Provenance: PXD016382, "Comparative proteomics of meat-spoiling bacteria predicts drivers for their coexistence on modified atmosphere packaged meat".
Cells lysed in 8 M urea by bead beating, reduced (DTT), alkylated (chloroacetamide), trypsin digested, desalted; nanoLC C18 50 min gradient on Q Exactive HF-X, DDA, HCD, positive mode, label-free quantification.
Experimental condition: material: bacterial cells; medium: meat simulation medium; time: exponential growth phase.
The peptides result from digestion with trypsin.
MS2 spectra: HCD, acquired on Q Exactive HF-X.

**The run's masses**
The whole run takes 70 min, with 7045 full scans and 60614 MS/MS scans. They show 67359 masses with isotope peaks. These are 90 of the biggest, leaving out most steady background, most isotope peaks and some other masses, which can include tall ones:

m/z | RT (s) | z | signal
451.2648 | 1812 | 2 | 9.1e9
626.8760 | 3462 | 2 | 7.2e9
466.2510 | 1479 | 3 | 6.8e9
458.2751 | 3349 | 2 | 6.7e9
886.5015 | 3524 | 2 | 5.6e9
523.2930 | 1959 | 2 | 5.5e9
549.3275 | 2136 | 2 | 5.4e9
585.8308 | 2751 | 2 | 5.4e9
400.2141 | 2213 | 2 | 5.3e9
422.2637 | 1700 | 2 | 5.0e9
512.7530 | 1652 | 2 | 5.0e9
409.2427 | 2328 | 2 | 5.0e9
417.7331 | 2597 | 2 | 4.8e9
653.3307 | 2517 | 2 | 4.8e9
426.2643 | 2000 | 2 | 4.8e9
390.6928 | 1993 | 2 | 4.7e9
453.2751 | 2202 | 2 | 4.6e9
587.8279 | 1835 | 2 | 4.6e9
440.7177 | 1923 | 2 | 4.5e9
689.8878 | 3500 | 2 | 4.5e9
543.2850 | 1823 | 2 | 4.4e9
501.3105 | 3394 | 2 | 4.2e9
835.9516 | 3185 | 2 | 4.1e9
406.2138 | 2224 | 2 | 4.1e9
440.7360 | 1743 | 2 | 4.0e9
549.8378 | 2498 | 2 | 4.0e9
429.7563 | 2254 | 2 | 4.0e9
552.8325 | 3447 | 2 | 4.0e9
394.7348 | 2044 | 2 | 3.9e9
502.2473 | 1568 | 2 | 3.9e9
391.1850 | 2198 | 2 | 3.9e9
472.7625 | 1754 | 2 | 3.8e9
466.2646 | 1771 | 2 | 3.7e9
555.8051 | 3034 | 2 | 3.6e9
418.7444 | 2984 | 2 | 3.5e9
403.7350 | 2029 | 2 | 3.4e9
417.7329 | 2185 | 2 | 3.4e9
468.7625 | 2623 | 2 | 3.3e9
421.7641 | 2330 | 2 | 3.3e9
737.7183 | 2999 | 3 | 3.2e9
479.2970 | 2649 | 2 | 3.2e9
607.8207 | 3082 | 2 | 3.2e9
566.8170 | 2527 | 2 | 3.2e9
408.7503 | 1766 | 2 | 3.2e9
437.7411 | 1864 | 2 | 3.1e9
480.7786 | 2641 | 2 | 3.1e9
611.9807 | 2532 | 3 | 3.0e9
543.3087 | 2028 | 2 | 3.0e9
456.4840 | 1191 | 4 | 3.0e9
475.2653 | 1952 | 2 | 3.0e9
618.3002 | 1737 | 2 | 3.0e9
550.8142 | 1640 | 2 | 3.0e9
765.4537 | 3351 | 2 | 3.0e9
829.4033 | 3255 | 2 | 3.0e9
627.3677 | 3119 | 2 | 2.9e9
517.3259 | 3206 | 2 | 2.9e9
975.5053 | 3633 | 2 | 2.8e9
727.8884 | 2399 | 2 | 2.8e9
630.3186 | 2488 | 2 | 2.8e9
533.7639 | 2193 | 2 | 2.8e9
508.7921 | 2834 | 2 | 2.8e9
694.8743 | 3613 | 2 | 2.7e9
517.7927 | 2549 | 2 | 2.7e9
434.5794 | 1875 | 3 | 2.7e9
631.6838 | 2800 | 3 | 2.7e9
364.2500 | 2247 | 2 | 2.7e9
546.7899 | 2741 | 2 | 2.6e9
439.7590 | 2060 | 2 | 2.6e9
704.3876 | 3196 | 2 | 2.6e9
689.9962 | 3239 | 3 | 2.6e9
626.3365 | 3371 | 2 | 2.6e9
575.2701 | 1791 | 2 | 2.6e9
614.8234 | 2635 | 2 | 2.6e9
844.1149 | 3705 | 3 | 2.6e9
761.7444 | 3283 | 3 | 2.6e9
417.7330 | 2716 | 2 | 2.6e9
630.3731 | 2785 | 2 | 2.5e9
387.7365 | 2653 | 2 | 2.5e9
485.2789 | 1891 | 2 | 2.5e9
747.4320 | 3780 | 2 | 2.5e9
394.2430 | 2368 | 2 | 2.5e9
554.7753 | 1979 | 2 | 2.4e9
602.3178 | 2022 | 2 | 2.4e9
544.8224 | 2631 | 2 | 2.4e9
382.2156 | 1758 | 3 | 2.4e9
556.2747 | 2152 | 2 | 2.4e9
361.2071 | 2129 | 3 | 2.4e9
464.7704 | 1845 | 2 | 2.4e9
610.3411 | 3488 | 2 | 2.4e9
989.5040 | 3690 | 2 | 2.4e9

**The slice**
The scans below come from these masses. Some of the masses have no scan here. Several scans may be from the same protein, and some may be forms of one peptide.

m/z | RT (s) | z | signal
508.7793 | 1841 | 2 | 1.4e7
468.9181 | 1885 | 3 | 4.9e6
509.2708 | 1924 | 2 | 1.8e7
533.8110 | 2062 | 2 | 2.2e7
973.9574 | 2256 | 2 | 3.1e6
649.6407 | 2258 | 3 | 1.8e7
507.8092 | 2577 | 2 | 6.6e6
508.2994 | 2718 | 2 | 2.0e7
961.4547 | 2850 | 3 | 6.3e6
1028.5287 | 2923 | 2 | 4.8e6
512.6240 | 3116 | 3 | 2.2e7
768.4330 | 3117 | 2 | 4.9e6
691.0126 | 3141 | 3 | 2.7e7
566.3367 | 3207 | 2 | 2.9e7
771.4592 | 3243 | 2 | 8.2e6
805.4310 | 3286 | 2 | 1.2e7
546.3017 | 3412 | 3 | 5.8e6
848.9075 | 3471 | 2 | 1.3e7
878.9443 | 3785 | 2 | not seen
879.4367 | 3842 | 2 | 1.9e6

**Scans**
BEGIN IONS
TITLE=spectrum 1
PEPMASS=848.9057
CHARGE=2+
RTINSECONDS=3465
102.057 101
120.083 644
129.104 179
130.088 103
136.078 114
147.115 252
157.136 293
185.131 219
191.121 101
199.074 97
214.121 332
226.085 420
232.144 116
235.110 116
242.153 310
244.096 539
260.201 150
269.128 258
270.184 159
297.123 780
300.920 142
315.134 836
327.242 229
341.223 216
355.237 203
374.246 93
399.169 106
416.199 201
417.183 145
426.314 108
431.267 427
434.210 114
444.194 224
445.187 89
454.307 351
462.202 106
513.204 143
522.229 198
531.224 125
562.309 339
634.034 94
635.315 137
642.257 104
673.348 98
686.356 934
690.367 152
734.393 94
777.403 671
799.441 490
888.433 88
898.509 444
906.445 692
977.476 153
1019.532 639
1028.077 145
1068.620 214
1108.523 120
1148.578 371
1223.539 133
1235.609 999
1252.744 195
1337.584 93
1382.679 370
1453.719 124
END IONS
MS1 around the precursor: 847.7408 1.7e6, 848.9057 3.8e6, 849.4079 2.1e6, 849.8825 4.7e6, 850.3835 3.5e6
Sequence: ENAFSELESQMGNLK [99%]
From: COG0488: ATPase components of ABC transporters with duplicated ATPase domains (C122C_0627, A0ABM9V0R3)
Fragment ions: y11 = 1235.609; b3 = 315.134; b3-18 = 297.123; y8 = 906.445; y7 = 777.403; imm F = 120.083; y9 = 1019.532; b2 = 244.096; y4 = 431.267; b2-18 = 226.085; y10 = 1148.578; y12 = 1382.679; y5 = 562.309; y1 = 147.115; b4-18 = 444.194; internal MGNL = 416.199; y1-18 = 129.104; y6 = 690.367; y2 = 260.201; b5-18 = 531.224; y13 = 1453.719; internal FS = 235.110; a4 = 434.210; b4 = 462.202; y1-17 = 130.088; a1 = 102.057; y6-17 = 673.348; y3 = 374.246; y8-18 = 888.433

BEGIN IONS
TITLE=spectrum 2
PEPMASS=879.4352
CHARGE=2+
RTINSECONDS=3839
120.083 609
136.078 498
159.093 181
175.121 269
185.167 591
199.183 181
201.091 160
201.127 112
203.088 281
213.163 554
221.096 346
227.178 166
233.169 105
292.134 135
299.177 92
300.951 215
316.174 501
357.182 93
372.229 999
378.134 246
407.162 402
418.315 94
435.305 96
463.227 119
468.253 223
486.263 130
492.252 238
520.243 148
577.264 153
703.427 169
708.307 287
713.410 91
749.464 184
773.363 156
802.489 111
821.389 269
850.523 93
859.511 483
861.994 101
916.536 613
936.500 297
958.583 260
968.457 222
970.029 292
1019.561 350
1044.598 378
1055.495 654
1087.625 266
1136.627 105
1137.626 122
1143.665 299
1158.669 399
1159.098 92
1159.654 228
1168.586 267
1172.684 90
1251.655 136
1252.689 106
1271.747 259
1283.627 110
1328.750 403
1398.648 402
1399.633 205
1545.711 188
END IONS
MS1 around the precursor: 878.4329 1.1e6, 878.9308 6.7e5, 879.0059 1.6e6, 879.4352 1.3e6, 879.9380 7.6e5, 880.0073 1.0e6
Sequence: VLFN(deam)DISFLMTEGDR [99%]
From: COG0488: ATPase components of ABC transporters with duplicated ATPase domains (C122C_0627, A0ABM9V0R3)
Fragment ions: y9 = 1055.495; imm F = 120.083; a2 = 185.167; b2 = 213.163; y12 = 1398.648; y6 = 708.307; y7 = 821.389; y1 = 175.121; y10 = 1168.586; internal FN(deam)D = 378.134; y8 = 968.457; y13 = 1545.711; y13^2+ = 773.363; y5 = 577.264; internal DISF = 463.227

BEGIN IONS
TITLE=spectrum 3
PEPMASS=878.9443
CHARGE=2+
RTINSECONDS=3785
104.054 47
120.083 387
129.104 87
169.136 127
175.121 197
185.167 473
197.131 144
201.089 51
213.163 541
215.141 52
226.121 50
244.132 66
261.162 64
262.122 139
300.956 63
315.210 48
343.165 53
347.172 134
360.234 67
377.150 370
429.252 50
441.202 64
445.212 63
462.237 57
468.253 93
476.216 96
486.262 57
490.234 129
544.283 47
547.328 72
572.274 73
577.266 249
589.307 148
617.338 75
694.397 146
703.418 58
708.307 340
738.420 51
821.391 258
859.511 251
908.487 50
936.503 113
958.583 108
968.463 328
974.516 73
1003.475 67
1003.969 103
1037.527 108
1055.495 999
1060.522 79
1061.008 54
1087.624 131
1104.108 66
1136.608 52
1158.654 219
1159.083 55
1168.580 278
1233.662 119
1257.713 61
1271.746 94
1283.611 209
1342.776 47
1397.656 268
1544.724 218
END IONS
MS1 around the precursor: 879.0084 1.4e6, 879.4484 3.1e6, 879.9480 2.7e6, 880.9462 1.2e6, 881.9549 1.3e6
Relative to scan 2, the neutral mass is about 0.98 Da lighter. Recurring here: scan 2's b2, y1, y5, y6, y7, y8, y9 and y10. Shifted by that mass: that scan's y12 to 1397.656, y13 to 1544.724.
Sequence: VLFNDISFLMTEGDR [99%]
From: COG0488: ATPase components of ABC transporters with duplicated ATPase domains (C122C_0627, A0ABM9V0R3)
Fragment ions: y9 = 1055.495; b2 = 213.163; a2 = 185.167; imm F = 120.083; internal FND = 377.150; y6 = 708.307; y8 = 968.463; y10 = 1168.580; y12 = 1397.656; y7 = 821.391; y5 = 577.266; y13 = 1544.724; y11 = 1283.611; y1 = 175.121; b5 = 589.307; internal FN = 262.122; y3 = 347.172; internal LFND = 490.234; b8 = 936.503; y4 = 476.216; b5-17 = 572.274; b3 = 360.234; internal LF = 261.162; internal NDI = 343.165; imm M = 104.054
Probable second peptide in the scan: EALTALAEVGVTNLSLR [z=2] - b2 = 201.089; b5 = 486.262; y6 = 703.418; y8 = 859.511; y9 = 958.583; y10 = 1087.624; y12 = 1271.746

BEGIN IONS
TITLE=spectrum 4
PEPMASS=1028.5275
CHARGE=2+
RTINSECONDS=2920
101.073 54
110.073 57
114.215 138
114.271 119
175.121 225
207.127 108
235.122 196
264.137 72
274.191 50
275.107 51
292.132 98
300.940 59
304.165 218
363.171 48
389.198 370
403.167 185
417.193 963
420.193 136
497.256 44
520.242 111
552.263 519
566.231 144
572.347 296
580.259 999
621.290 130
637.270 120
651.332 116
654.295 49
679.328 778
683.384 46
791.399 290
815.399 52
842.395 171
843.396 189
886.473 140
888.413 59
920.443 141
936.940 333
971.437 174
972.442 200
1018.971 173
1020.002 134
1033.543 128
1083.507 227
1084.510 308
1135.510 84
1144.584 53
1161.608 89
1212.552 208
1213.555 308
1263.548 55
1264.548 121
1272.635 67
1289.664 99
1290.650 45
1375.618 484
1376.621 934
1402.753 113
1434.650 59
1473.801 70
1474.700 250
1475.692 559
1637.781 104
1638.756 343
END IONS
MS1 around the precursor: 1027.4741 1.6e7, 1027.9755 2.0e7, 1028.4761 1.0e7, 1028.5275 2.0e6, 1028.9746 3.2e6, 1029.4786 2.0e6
Sequence: QYQYALQQFGEQPTNIK [99%]
From: COG0488: ATPase components of ABC transporters with duplicated ATPase domains (C122C_0627, A0ABM9V0R3)
Fragment ions: y5 = 572.347; b3-17 = 403.167; b4-17 = 566.231; y8 = 886.473; b3 = 420.193; p-17^2+ = 1020.002; y9 = 1033.543; b5-17 = 637.270; y12 = 1402.753; y11 = 1289.664; b2 = 292.132; y10 = 1161.608; a2 = 264.137; y11-17 = 1272.635; a1 = 101.073; y10-17 = 1144.584; b2-17 = 275.107; b5 = 654.295; y6-17 = 683.384

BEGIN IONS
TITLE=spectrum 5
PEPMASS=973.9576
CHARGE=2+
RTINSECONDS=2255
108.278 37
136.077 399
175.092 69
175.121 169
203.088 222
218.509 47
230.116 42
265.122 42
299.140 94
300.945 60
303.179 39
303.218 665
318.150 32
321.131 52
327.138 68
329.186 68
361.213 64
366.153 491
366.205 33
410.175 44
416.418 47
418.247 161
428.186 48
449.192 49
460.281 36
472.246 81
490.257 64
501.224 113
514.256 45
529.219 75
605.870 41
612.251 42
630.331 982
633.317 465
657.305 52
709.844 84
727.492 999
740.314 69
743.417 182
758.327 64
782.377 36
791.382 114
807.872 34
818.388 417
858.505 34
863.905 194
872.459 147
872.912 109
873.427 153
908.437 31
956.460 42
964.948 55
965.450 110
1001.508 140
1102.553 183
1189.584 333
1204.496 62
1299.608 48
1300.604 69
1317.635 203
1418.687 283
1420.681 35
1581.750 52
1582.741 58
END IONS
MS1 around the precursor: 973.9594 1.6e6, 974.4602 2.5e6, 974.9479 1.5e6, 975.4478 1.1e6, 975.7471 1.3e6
Sequence: MAYYTQSTEEIPDDKR [99%]
From: COG0488: ATPase components of ABC transporters with duplicated ATPase domains (C122C_0627, A0ABM9V0R3)
Fragment ions: y5 = 630.331; y2 = 303.218; b3 = 366.153; imm Y = 136.077; y10 = 1189.584; y12 = 1418.687; b2 = 203.088; y11 = 1317.635; y14-18^2+ = 863.905; y9 = 1102.553; y6 = 743.417; y1 = 175.121; y3 = 418.247; y7 = 872.459; y8 = 1001.508; y13^2+ = 791.382; a4 = 501.224; p-17^2+ = 965.450; y14^2+ = 872.912; internal YY-28 = 299.140; y12^2+ = 709.844; b4 = 529.219; a2 = 175.092; y11-17 = 1300.604; b6-18 = 740.314; internal YY = 327.138; b6 = 758.327; b10 = 1204.496; y13 isotope = 1582.741; p-18^2+ = 964.948; y13 = 1581.750; internal YYT = 428.186; internal YYT-18 = 410.175; b5-18 = 612.251; internal TQ = 230.116; internal YT = 265.122; y13-18^2+ = 782.377; y15^2+ = 908.437

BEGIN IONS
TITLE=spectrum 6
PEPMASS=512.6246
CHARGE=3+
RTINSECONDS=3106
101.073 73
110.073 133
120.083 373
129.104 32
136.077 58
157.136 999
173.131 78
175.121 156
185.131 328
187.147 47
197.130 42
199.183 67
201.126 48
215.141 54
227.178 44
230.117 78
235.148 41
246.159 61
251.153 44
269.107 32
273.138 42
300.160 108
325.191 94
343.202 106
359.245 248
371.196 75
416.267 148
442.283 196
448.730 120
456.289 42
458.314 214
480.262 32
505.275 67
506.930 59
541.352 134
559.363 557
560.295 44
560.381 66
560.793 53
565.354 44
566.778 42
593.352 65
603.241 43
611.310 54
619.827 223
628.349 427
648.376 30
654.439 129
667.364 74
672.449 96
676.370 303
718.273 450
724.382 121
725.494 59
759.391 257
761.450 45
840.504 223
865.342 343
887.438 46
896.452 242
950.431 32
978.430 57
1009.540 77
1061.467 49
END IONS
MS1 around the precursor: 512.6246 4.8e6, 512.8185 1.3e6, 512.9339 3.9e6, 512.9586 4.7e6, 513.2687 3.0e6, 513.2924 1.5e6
Sequence: AILTQLHMPDLQR [99%]
From: COG0488: ATPase components of ABC transporters with duplicated ATPase domains (C122C_0627, A0ABM9V0R3)
Fragment ions: a2 = 157.136; y5 = 628.349; b2 = 185.131; y11^2+ = 676.370; y6 = 759.391; y7 = 896.452; y10^2+ = 619.827; y1 = 175.121; y3 = 416.267; imm H = 110.073; y7^2+ = 448.730; internal LTQ = 343.202; internal LTQ-18 = 325.191; internal TQ = 230.117; y8 = 1009.540; y6-18^2+ = 371.196; y11-18^2+ = 667.364; imm Q = 101.073; y8^2+ = 505.275; internal IL-28 = 199.183; y10-17^2+ = 611.310; internal LT = 215.141; y9-18^2+ isotope = 560.793; internal LT-28 = 187.147; y9-18^2+ = 560.295; internal IL = 227.178; internal LH = 251.153; internal ILTQ = 456.289; internal LT-18 = 197.130; internal TQLH = 480.262
Probable second peptide in the scan: ERSDDDFLTVIAR [z=3] - y2 = 246.159; y3 = 359.245; y4 = 458.314; y5 = 559.363; b5 = 603.241; y6 = 672.449; b6 = 718.273; b7 = 865.342; b8 = 978.430

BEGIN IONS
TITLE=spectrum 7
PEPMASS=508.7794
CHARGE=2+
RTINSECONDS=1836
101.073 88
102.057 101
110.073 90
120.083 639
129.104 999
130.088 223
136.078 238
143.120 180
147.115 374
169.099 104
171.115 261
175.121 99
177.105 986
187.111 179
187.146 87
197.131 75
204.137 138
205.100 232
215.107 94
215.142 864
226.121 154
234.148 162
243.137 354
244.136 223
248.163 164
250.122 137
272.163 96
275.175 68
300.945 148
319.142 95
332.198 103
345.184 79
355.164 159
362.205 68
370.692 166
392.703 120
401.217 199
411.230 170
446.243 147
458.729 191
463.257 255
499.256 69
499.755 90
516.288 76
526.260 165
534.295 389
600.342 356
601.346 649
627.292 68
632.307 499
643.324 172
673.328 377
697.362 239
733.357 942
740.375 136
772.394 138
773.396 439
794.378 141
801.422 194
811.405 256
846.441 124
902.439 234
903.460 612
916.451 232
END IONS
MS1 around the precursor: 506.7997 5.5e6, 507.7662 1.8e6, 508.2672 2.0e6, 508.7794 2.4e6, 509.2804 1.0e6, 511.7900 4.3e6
Sequence: IGITGENGAGK [99%]
From: COG0488: ATPase components of ABC transporters with duplicated ATPase domains (C122C_0627, A0ABM9V0R3)
Fragment ions: y1-18 = 129.104; y8 = 733.357; y10 = 903.460; y7 = 632.307; y1 = 147.115; b2 = 171.115; y1-17 = 130.088; a2 = 143.120; y2-17 = 187.111; y5 = 446.243; y2 = 204.137; y9 = 846.441; y4 = 332.198; imm E = 102.057; internal GIT = 272.163; y3 = 275.175
Probable second peptide in the scan: GFNYATQSK [z=2] - b2 = 205.100; y2 = 234.148; b3 = 319.142; y3 = 362.205; y4 = 463.257; y5 = 534.295; y6 = 697.362; y7 = 811.405

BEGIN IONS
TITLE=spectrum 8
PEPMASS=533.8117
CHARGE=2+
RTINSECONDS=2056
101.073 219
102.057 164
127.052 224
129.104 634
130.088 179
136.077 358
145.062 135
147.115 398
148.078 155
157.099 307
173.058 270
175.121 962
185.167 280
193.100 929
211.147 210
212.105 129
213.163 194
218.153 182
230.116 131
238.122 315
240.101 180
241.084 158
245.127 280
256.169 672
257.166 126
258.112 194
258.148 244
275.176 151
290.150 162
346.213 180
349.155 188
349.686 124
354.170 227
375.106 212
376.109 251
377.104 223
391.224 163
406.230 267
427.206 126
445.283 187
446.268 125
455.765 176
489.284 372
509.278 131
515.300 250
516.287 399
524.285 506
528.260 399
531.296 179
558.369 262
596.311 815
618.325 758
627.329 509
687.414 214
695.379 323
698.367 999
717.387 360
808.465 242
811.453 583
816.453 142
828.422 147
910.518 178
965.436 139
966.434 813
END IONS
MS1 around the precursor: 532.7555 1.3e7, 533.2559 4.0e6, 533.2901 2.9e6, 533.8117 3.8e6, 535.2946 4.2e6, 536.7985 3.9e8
Sequence: GVVLAVTHDR [99%]
From: COG0488: ATPase components of ABC transporters with duplicated ATPase domains (C122C_0627, A0ABM9V0R3)
Fragment ions: y6 = 698.367; y1 = 175.121; b3 = 256.169; a2 = 129.104; y7 = 811.453; y5 = 627.329; y4 = 528.260; b2 = 157.099; y7^2+ = 406.230; y8 = 910.518; y8^2+ = 455.765; y2 = 290.150; y3 = 427.206; y6^2+ = 349.686
Probable second peptide in the scan: QELVSYAQK [z=2] - y1 = 147.115; b2 = 258.112; y2 = 275.176; y3 = 346.213; y4 = 509.278; y5 = 596.311; y6 = 695.379; y7 = 808.465

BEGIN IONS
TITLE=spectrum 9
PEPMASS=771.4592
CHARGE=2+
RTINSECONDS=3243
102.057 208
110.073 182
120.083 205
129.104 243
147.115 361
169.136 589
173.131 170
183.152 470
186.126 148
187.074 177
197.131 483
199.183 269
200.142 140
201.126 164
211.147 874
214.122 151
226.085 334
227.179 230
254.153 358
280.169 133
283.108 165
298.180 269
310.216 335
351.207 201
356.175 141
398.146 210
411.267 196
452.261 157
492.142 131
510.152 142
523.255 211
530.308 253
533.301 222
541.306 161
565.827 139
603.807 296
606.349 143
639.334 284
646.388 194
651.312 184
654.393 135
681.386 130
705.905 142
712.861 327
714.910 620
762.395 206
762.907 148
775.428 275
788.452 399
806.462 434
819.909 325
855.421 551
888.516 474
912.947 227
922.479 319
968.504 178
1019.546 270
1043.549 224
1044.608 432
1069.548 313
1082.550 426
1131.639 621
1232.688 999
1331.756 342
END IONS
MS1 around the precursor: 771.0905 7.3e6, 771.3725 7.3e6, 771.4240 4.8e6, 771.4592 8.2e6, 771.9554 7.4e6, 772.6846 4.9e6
Sequence: LPVTSGVIELGETVK [90%]
From: COG0488: ATPase components of ABC transporters with duplicated ATPase domains (C122C_0627, A0ABM9V0R3)
Fragment ions: y12 = 1232.688; b2 = 211.147; y11 = 1131.639; y14^2+ = 714.910; y8 = 888.516; a2 = 183.152; y10 = 1044.608; y1 = 147.115; y13 = 1331.756; b3 = 310.216; y7 = 775.428; internal PVT = 298.180; y1-18 = 129.104; y5 = 533.301; imm E = 102.057; b4 = 411.267; y6 = 646.388; internal PVTSGV = 541.306; y14-18^2+ = 705.905; b7 = 654.393; internal PVT-18 = 280.169
Probable second peptide in the scan: QAVHAVSLPVGAVNISESYLEK [z=3] - b8 = 806.462; y7 = 855.421; y8 = 968.504; y9 = 1082.550

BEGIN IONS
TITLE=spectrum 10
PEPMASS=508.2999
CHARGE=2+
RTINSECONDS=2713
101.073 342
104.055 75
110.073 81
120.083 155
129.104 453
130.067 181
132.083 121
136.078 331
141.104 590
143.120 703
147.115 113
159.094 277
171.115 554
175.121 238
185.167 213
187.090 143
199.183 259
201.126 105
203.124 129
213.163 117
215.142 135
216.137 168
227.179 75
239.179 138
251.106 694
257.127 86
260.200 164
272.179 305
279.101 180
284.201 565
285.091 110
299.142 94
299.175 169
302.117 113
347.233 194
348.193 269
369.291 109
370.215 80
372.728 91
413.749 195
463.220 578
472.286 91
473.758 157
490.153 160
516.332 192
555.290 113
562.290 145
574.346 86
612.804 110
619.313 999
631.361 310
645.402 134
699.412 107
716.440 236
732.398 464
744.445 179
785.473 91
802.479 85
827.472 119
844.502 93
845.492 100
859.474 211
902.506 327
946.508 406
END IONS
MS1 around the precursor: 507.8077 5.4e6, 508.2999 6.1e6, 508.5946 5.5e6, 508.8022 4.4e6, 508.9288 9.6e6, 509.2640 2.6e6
Sequence: IGLIGVN(deam)GSGK [98%]
From: COG0488: ATPase components of ABC transporters with duplicated ATPase domains (C122C_0627, A0ABM9V0R3)
Fragment ions: y7 = 619.313; a2 = 143.120; y5 = 463.220; b3 = 284.201; b2 = 171.115; y8 = 732.398; y1-18 = 129.104; y10 = 902.506; y4 = 348.193; y6 = 562.290; y9-18 = 827.472; y1 = 147.115; y9 = 845.492

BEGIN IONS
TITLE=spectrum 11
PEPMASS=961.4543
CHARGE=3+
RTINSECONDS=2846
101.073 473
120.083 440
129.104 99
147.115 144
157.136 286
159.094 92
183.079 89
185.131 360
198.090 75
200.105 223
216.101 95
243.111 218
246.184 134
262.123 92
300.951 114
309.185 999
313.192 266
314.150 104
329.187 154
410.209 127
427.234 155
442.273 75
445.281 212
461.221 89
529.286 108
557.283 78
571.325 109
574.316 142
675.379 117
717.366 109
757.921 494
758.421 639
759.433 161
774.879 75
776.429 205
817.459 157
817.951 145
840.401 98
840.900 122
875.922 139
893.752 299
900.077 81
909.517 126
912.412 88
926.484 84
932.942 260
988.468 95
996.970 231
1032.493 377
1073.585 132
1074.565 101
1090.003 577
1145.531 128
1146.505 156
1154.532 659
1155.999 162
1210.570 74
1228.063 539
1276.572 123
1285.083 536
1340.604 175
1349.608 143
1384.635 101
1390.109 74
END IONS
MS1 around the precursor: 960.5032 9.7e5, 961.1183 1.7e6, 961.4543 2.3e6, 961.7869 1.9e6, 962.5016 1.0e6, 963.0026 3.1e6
Sequence: IAQNFEDAQNAMDRDEAWTTEAQVK with an M+1 precursor [99%]
From: COG0488: ATPase components of ABC transporters with duplicated ATPase domains (C122C_0627, A0ABM9V0R3)
Fragment ions: y20^2+ = 1154.532; y7-18 = 758.421; y19^2+ = 1090.003; y21^2+ = 1228.063; y22^2+ = 1285.083; imm Q = 101.073; imm F = 120.083; y18^2+ = 1032.493; b2 = 185.131; a2 = 157.136; b3 = 313.192; y16^2+ = 932.942; y17^2+ = 996.970; internal AQ = 200.105; internal QN = 243.111; y4 = 445.281; y7 = 776.429; y23-17^2+ = 1340.604; b4 = 427.234; y6-18^2+ = 329.187; y1 = 147.115; y15^2+ = 875.922; y2 = 246.184; b4-17 = 410.209; y22-17^2+ = 1276.572; y14^2+ isotope = 840.900; y6 = 675.379; y12^2+ = 717.366; internal AQN = 314.150; y24^2+ = 1384.635; y1-18 = 129.104; y14^2+ = 840.401; y17-17^2+ = 988.468; imm W = 159.094; internal NF = 262.123; internal AQNF = 461.221; b5-17 = 557.283; y13^2+ = 774.879

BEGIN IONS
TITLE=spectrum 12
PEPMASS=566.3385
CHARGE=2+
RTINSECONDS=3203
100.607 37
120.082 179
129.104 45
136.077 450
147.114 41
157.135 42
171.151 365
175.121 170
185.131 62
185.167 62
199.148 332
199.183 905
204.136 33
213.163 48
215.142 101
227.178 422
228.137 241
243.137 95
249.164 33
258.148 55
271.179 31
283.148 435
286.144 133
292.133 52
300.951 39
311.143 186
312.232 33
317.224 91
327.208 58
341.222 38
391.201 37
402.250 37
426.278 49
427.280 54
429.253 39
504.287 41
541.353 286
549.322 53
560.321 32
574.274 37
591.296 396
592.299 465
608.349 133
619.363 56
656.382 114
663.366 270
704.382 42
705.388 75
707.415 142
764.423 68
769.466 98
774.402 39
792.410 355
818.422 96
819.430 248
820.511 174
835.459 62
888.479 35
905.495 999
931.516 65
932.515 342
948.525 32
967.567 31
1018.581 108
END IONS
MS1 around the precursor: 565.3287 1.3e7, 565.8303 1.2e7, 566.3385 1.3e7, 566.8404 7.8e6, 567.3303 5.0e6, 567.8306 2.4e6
Sequence: IILENFNLR [99%]
From: COG0488: ATPase components of ABC transporters with duplicated ATPase domains (C122C_0627, A0ABM9V0R3)
Fragment ions: y7 = 905.495; a2 = 199.183; b2 = 227.178; y6 = 792.410; y5 = 663.366; imm F = 120.082; y1 = 175.121; y8 = 1018.581; y4 = 549.322; y6-18 = 774.402; y3 = 402.250; y2-17 = 271.179
Probable second peptide in the scan: YFIVYQLGK [z=2] - y1 = 147.114; y2 = 204.136; b2 = 311.143; y3 = 317.224; y5 = 608.349; y6 = 707.415; y8 = 967.567

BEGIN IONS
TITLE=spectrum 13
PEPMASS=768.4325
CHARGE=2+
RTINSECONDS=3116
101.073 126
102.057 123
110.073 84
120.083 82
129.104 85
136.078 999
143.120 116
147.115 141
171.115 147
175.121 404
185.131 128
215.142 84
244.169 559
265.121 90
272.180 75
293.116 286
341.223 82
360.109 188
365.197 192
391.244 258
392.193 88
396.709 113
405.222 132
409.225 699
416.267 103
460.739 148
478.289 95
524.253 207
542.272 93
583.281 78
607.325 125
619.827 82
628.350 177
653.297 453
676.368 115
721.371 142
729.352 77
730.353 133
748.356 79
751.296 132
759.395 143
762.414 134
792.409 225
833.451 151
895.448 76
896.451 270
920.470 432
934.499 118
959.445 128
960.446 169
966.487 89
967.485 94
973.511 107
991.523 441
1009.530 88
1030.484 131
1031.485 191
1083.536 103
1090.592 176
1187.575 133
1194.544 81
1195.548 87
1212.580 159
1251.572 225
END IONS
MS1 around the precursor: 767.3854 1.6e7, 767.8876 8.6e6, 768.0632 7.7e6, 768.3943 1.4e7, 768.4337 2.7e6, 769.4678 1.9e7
The same neutral mass as scan 6, at another charge and at about the same time. Shared peaks include that scan's y1, y3, y5, y6, y7, y8, y10^2+ and y11^2+.
Sequence: AILTQLHMPDLQR [99%]
From: COG0488: ATPase components of ABC transporters with duplicated ATPase domains (C122C_0627, A0ABM9V0R3)
Fragment ions: y8-18 = 991.523; y1 = 175.121; y7 = 896.451; y5 = 628.350; y6 = 759.395; b2 = 185.131; imm Q = 101.073; y11^2+ = 676.368; y3 = 416.267; y8 = 1009.530; imm H = 110.073; y10^2+ = 619.827

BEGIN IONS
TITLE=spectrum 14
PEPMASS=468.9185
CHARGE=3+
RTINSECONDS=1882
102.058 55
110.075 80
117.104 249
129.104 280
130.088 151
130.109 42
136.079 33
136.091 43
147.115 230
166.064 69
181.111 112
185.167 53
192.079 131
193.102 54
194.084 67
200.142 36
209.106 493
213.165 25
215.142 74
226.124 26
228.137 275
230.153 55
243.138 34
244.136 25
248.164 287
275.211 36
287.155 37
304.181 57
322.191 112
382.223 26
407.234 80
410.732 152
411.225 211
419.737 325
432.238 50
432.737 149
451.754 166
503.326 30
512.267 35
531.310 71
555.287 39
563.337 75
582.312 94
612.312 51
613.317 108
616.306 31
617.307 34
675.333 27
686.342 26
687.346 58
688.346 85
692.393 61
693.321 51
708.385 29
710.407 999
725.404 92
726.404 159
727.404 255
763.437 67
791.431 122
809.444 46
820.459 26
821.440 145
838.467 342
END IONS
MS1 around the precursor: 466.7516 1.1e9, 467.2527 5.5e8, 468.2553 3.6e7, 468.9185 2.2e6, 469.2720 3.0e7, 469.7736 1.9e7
Sequence: ESDKLEAELDKK [30%]
From: COG0488: ATPase components of ABC transporters with duplicated ATPase domains (C122C_0627, A0ABM9V0R3), if the peptide is right
Fragment ions: y1-18 = 129.104; y1 = 147.115; y1-17 = 130.088; y1-18 isotope = 130.109; b5-18 = 555.287; y2 = 275.211; y4 = 503.326

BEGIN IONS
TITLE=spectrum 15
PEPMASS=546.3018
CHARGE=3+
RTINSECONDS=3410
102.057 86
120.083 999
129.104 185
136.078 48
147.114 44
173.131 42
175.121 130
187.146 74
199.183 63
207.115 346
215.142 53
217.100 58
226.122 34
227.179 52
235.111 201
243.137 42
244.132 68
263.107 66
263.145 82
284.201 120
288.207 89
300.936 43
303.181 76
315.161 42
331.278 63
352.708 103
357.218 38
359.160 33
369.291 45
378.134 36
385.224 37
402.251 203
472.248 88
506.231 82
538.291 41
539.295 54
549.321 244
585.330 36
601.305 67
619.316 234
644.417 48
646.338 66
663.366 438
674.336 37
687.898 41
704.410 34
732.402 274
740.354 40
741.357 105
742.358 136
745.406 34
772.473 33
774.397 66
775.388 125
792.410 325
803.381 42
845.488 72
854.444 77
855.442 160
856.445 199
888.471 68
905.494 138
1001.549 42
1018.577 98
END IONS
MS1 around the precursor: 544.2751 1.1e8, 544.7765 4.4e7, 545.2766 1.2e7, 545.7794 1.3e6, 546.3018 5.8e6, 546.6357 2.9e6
Against scan 12, the neutral mass is about 505.22 Da heavier. The peaks in common include that scan's y1, y3, y4, y5, y6, y7 and y8. Shifted by that mass: scan 12's b2 to 732.402 (b6 here).
Sequence: FDDKIILENFNLR [99%]
From: COG0488: ATPase components of ABC transporters with duplicated ATPase domains (C122C_0627, A0ABM9V0R3)
Fragment ions: imm F = 120.083; y5 = 663.366; y6 = 792.410; b6 = 732.402; y4 = 549.321; b5 = 619.316; y3 = 402.251; a2 = 235.111; y7 = 905.494; y1 = 175.121; y6-17 = 775.388; y8 = 1018.577; y2 = 288.207; internal DDKI = 472.248; imm E = 102.057; b4 = 506.231; b7 = 845.488; internal DK = 244.132; y7-17 = 888.471; b5-18 = 601.305; b2 = 263.107; y5-17 = 646.338; y6-18 = 774.397; internal II-28 = 199.183; internal LE-28 = 215.142; internal II = 227.179; internal LE = 243.137; y8-17 = 1001.549; y11^2+ = 687.898; internal DKI = 357.218; y3-17 = 385.224; b3 = 378.134; a6 = 704.410; internal DDK = 359.160

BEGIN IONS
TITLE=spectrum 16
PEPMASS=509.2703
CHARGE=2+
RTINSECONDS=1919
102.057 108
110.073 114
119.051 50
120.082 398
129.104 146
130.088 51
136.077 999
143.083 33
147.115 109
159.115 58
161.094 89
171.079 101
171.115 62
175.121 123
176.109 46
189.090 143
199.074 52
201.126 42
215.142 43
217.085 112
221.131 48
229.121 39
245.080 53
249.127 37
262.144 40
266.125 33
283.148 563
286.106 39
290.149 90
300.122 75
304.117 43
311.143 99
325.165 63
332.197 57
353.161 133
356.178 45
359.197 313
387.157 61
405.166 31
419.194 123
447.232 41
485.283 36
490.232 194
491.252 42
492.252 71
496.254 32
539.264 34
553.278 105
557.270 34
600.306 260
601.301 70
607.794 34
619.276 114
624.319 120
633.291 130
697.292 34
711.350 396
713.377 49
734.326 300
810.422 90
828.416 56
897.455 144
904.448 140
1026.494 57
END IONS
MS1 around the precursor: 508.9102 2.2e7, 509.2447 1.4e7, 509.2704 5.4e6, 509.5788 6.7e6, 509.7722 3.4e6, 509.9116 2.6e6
Against scan 7, this peptide measures about 0.98 Da heavier. The peaks in common include that scan's b2, y1 and y4. Shifted by that mass: scan 7's y7 to 633.291, y10 to 904.448.
Sequence: IGITGEN(deam)GAGK [90%]
From: COG0488: ATPase components of ABC transporters with duplicated ATPase domains (C122C_0627, A0ABM9V0R3)
Fragment ions: y1-18 = 129.104; y10 = 904.448; y7 = 633.291; y1 = 147.115; imm E = 102.057; b2 = 171.115; y4 = 332.197; y1-17 = 130.088

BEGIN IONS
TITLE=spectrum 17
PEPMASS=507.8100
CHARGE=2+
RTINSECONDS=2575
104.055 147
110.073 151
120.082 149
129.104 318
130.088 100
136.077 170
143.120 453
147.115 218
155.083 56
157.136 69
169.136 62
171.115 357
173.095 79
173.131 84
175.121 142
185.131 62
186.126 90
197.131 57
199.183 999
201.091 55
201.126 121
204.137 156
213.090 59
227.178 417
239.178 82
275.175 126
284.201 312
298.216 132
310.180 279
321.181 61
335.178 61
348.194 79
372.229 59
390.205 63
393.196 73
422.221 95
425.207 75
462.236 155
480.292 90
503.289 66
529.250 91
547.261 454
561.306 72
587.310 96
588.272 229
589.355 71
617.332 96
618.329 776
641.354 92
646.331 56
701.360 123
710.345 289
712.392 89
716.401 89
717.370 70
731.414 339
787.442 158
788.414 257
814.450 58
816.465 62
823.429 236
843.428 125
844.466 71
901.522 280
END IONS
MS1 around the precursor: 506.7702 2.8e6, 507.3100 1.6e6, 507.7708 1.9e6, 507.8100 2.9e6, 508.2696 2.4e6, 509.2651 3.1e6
Compared with scan 10, this peptide measures about 0.98 Da lighter. Recurring here: that scan's b2, b3, y1 and y4. Moved by the same mass: scan 10's y5 to 462.236, y6 to 561.306, y7 to 618.329, y8 to 731.414, y10 to 901.522.
Sequence: IGLIGVNGSGK [98%]
From: COG0488: ATPase components of ABC transporters with duplicated ATPase domains (C122C_0627, A0ABM9V0R3)
Fragment ions: y7 = 618.329; a2 = 143.120; b2 = 171.115; y8 = 731.414; y1-18 = 129.104; b3 = 284.201; y10 = 901.522; y1 = 147.115; y2 = 204.137; y5 = 462.236; y1-17 = 130.088; y2-18 = 186.126; y4 = 348.194; y6 = 561.306

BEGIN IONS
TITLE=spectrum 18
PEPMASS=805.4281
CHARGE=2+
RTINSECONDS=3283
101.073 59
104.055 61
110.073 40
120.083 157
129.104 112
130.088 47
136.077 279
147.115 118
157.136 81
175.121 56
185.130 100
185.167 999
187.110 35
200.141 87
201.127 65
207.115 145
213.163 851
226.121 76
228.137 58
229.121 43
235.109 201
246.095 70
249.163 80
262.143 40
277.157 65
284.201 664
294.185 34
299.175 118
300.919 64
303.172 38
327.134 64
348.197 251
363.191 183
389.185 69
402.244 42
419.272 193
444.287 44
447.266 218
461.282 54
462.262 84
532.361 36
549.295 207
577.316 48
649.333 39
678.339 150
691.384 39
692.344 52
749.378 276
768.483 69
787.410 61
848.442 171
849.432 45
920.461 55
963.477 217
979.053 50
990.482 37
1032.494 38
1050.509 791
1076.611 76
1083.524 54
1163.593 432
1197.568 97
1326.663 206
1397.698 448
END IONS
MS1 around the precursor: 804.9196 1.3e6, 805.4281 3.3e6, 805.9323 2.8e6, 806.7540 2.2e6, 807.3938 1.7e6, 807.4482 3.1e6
Sequence: VIAYLSDVAESVTDK [99%]
From: COG0488: ATPase components of ABC transporters with duplicated ATPase domains (C122C_0627, A0ABM9V0R3)
Fragment ions: a2 = 185.167; b2 = 213.163; y10 = 1050.509; b3 = 284.201; y13 = 1397.698; y11 = 1163.593; imm Y = 136.077; y7 = 749.378; internal IAY = 348.197; b4 = 447.266; y9 = 963.477; y5 = 549.295; y12 = 1326.663; internal AY = 235.109; a4 = 419.272; y3 = 363.191; y8 = 848.442; y6 = 678.339; internal AY-28 = 207.115; y1 = 147.115; y1-18 = 129.104; internal IA = 185.130; y4 = 462.262; internal IA-28 = 157.136; internal YL-28 = 249.163; internal LS = 201.127; internal YL = 277.157; internal IAYL = 461.282; y1-17 = 130.088; y2 = 262.143; y10-18 = 1032.494; internal SV = 187.110

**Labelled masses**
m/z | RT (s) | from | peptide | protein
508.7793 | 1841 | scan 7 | IGITGENGAGK | COG0488: ATPase components of ABC transporters with duplicated ATPase domains (A0ABM9V0R3)
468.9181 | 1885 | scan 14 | ESDKLEAELDKK (only a guess) | COG0488: ATPase components of ABC transporters with duplicated ATPase domains (A0ABM9V0R3), if the peptide is right
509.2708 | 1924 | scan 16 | IGITGEN(deam)GAGK | COG0488: ATPase components of ABC transporters with duplicated ATPase domains (A0ABM9V0R3)
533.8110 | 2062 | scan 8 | GVVLAVTHDR | COG0488: ATPase components of ABC transporters with duplicated ATPase domains (A0ABM9V0R3)
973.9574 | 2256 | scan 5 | MAYYTQSTEEIPDDKR | COG0488: ATPase components of ABC transporters with duplicated ATPase domains (A0ABM9V0R3)
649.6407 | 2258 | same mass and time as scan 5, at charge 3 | MAYYTQSTEEIPDDKR | COG0488: ATPase components of ABC transporters with duplicated ATPase domains (A0ABM9V0R3)
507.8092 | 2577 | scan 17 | IGLIGVNGSGK | COG0488: ATPase components of ABC transporters with duplicated ATPase domains (A0ABM9V0R3)
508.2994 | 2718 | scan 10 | IGLIGVN(deam)GSGK | COG0488: ATPase components of ABC transporters with duplicated ATPase domains (A0ABM9V0R3)
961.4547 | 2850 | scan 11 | IAQNFEDAQNAMDRDEAWTTEAQVK with an M+1 precursor | COG0488: ATPase components of ABC transporters with duplicated ATPase domains (A0ABM9V0R3)
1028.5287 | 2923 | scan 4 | QYQYALQQFGEQPTNIK | COG0488: ATPase components of ABC transporters with duplicated ATPase domains (A0ABM9V0R3)
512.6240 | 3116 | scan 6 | AILTQLHMPDLQR | COG0488: ATPase components of ABC transporters with duplicated ATPase domains (A0ABM9V0R3)
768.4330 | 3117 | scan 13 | AILTQLHMPDLQR | COG0488: ATPase components of ABC transporters with duplicated ATPase domains (A0ABM9V0R3)
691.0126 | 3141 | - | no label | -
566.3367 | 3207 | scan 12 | IILENFNLR | COG0488: ATPase components of ABC transporters with duplicated ATPase domains (A0ABM9V0R3)
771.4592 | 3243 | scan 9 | LPVTSGVIELGETVK | COG0488: ATPase components of ABC transporters with duplicated ATPase domains (A0ABM9V0R3)
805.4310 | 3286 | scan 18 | VIAYLSDVAESVTDK | COG0488: ATPase components of ABC transporters with duplicated ATPase domains (A0ABM9V0R3)
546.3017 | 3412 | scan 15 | FDDKIILENFNLR | COG0488: ATPase components of ABC transporters with duplicated ATPase domains (A0ABM9V0R3)
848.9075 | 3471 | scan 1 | ENAFSELESQMGNLK | COG0488: ATPase components of ABC transporters with duplicated ATPase domains (A0ABM9V0R3)
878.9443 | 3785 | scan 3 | VLFNDISFLMTEGDR | COG0488: ATPase components of ABC transporters with duplicated ATPase domains (A0ABM9V0R3)
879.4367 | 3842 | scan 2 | VLFN(deam)DISFLMTEGDR | COG0488: ATPase components of ABC transporters with duplicated ATPase domains (A0ABM9V0R3)

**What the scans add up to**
- Scans 1, 2, 3, 4, 5, 6, 7, 8, 9, 10, 11, 12, 13, 15, 16, 17 and 18: 13 peptides of COG0488: ATPase components of ABC transporters with duplicated ATPase domains (C122C_0627, A0ABM9V0R3). These scans cover residues 17-42, 100-154, 206-215, 287-301, 329-341, 348-358 and 369-414 of its 626 residues. Scan 14 may belong here too.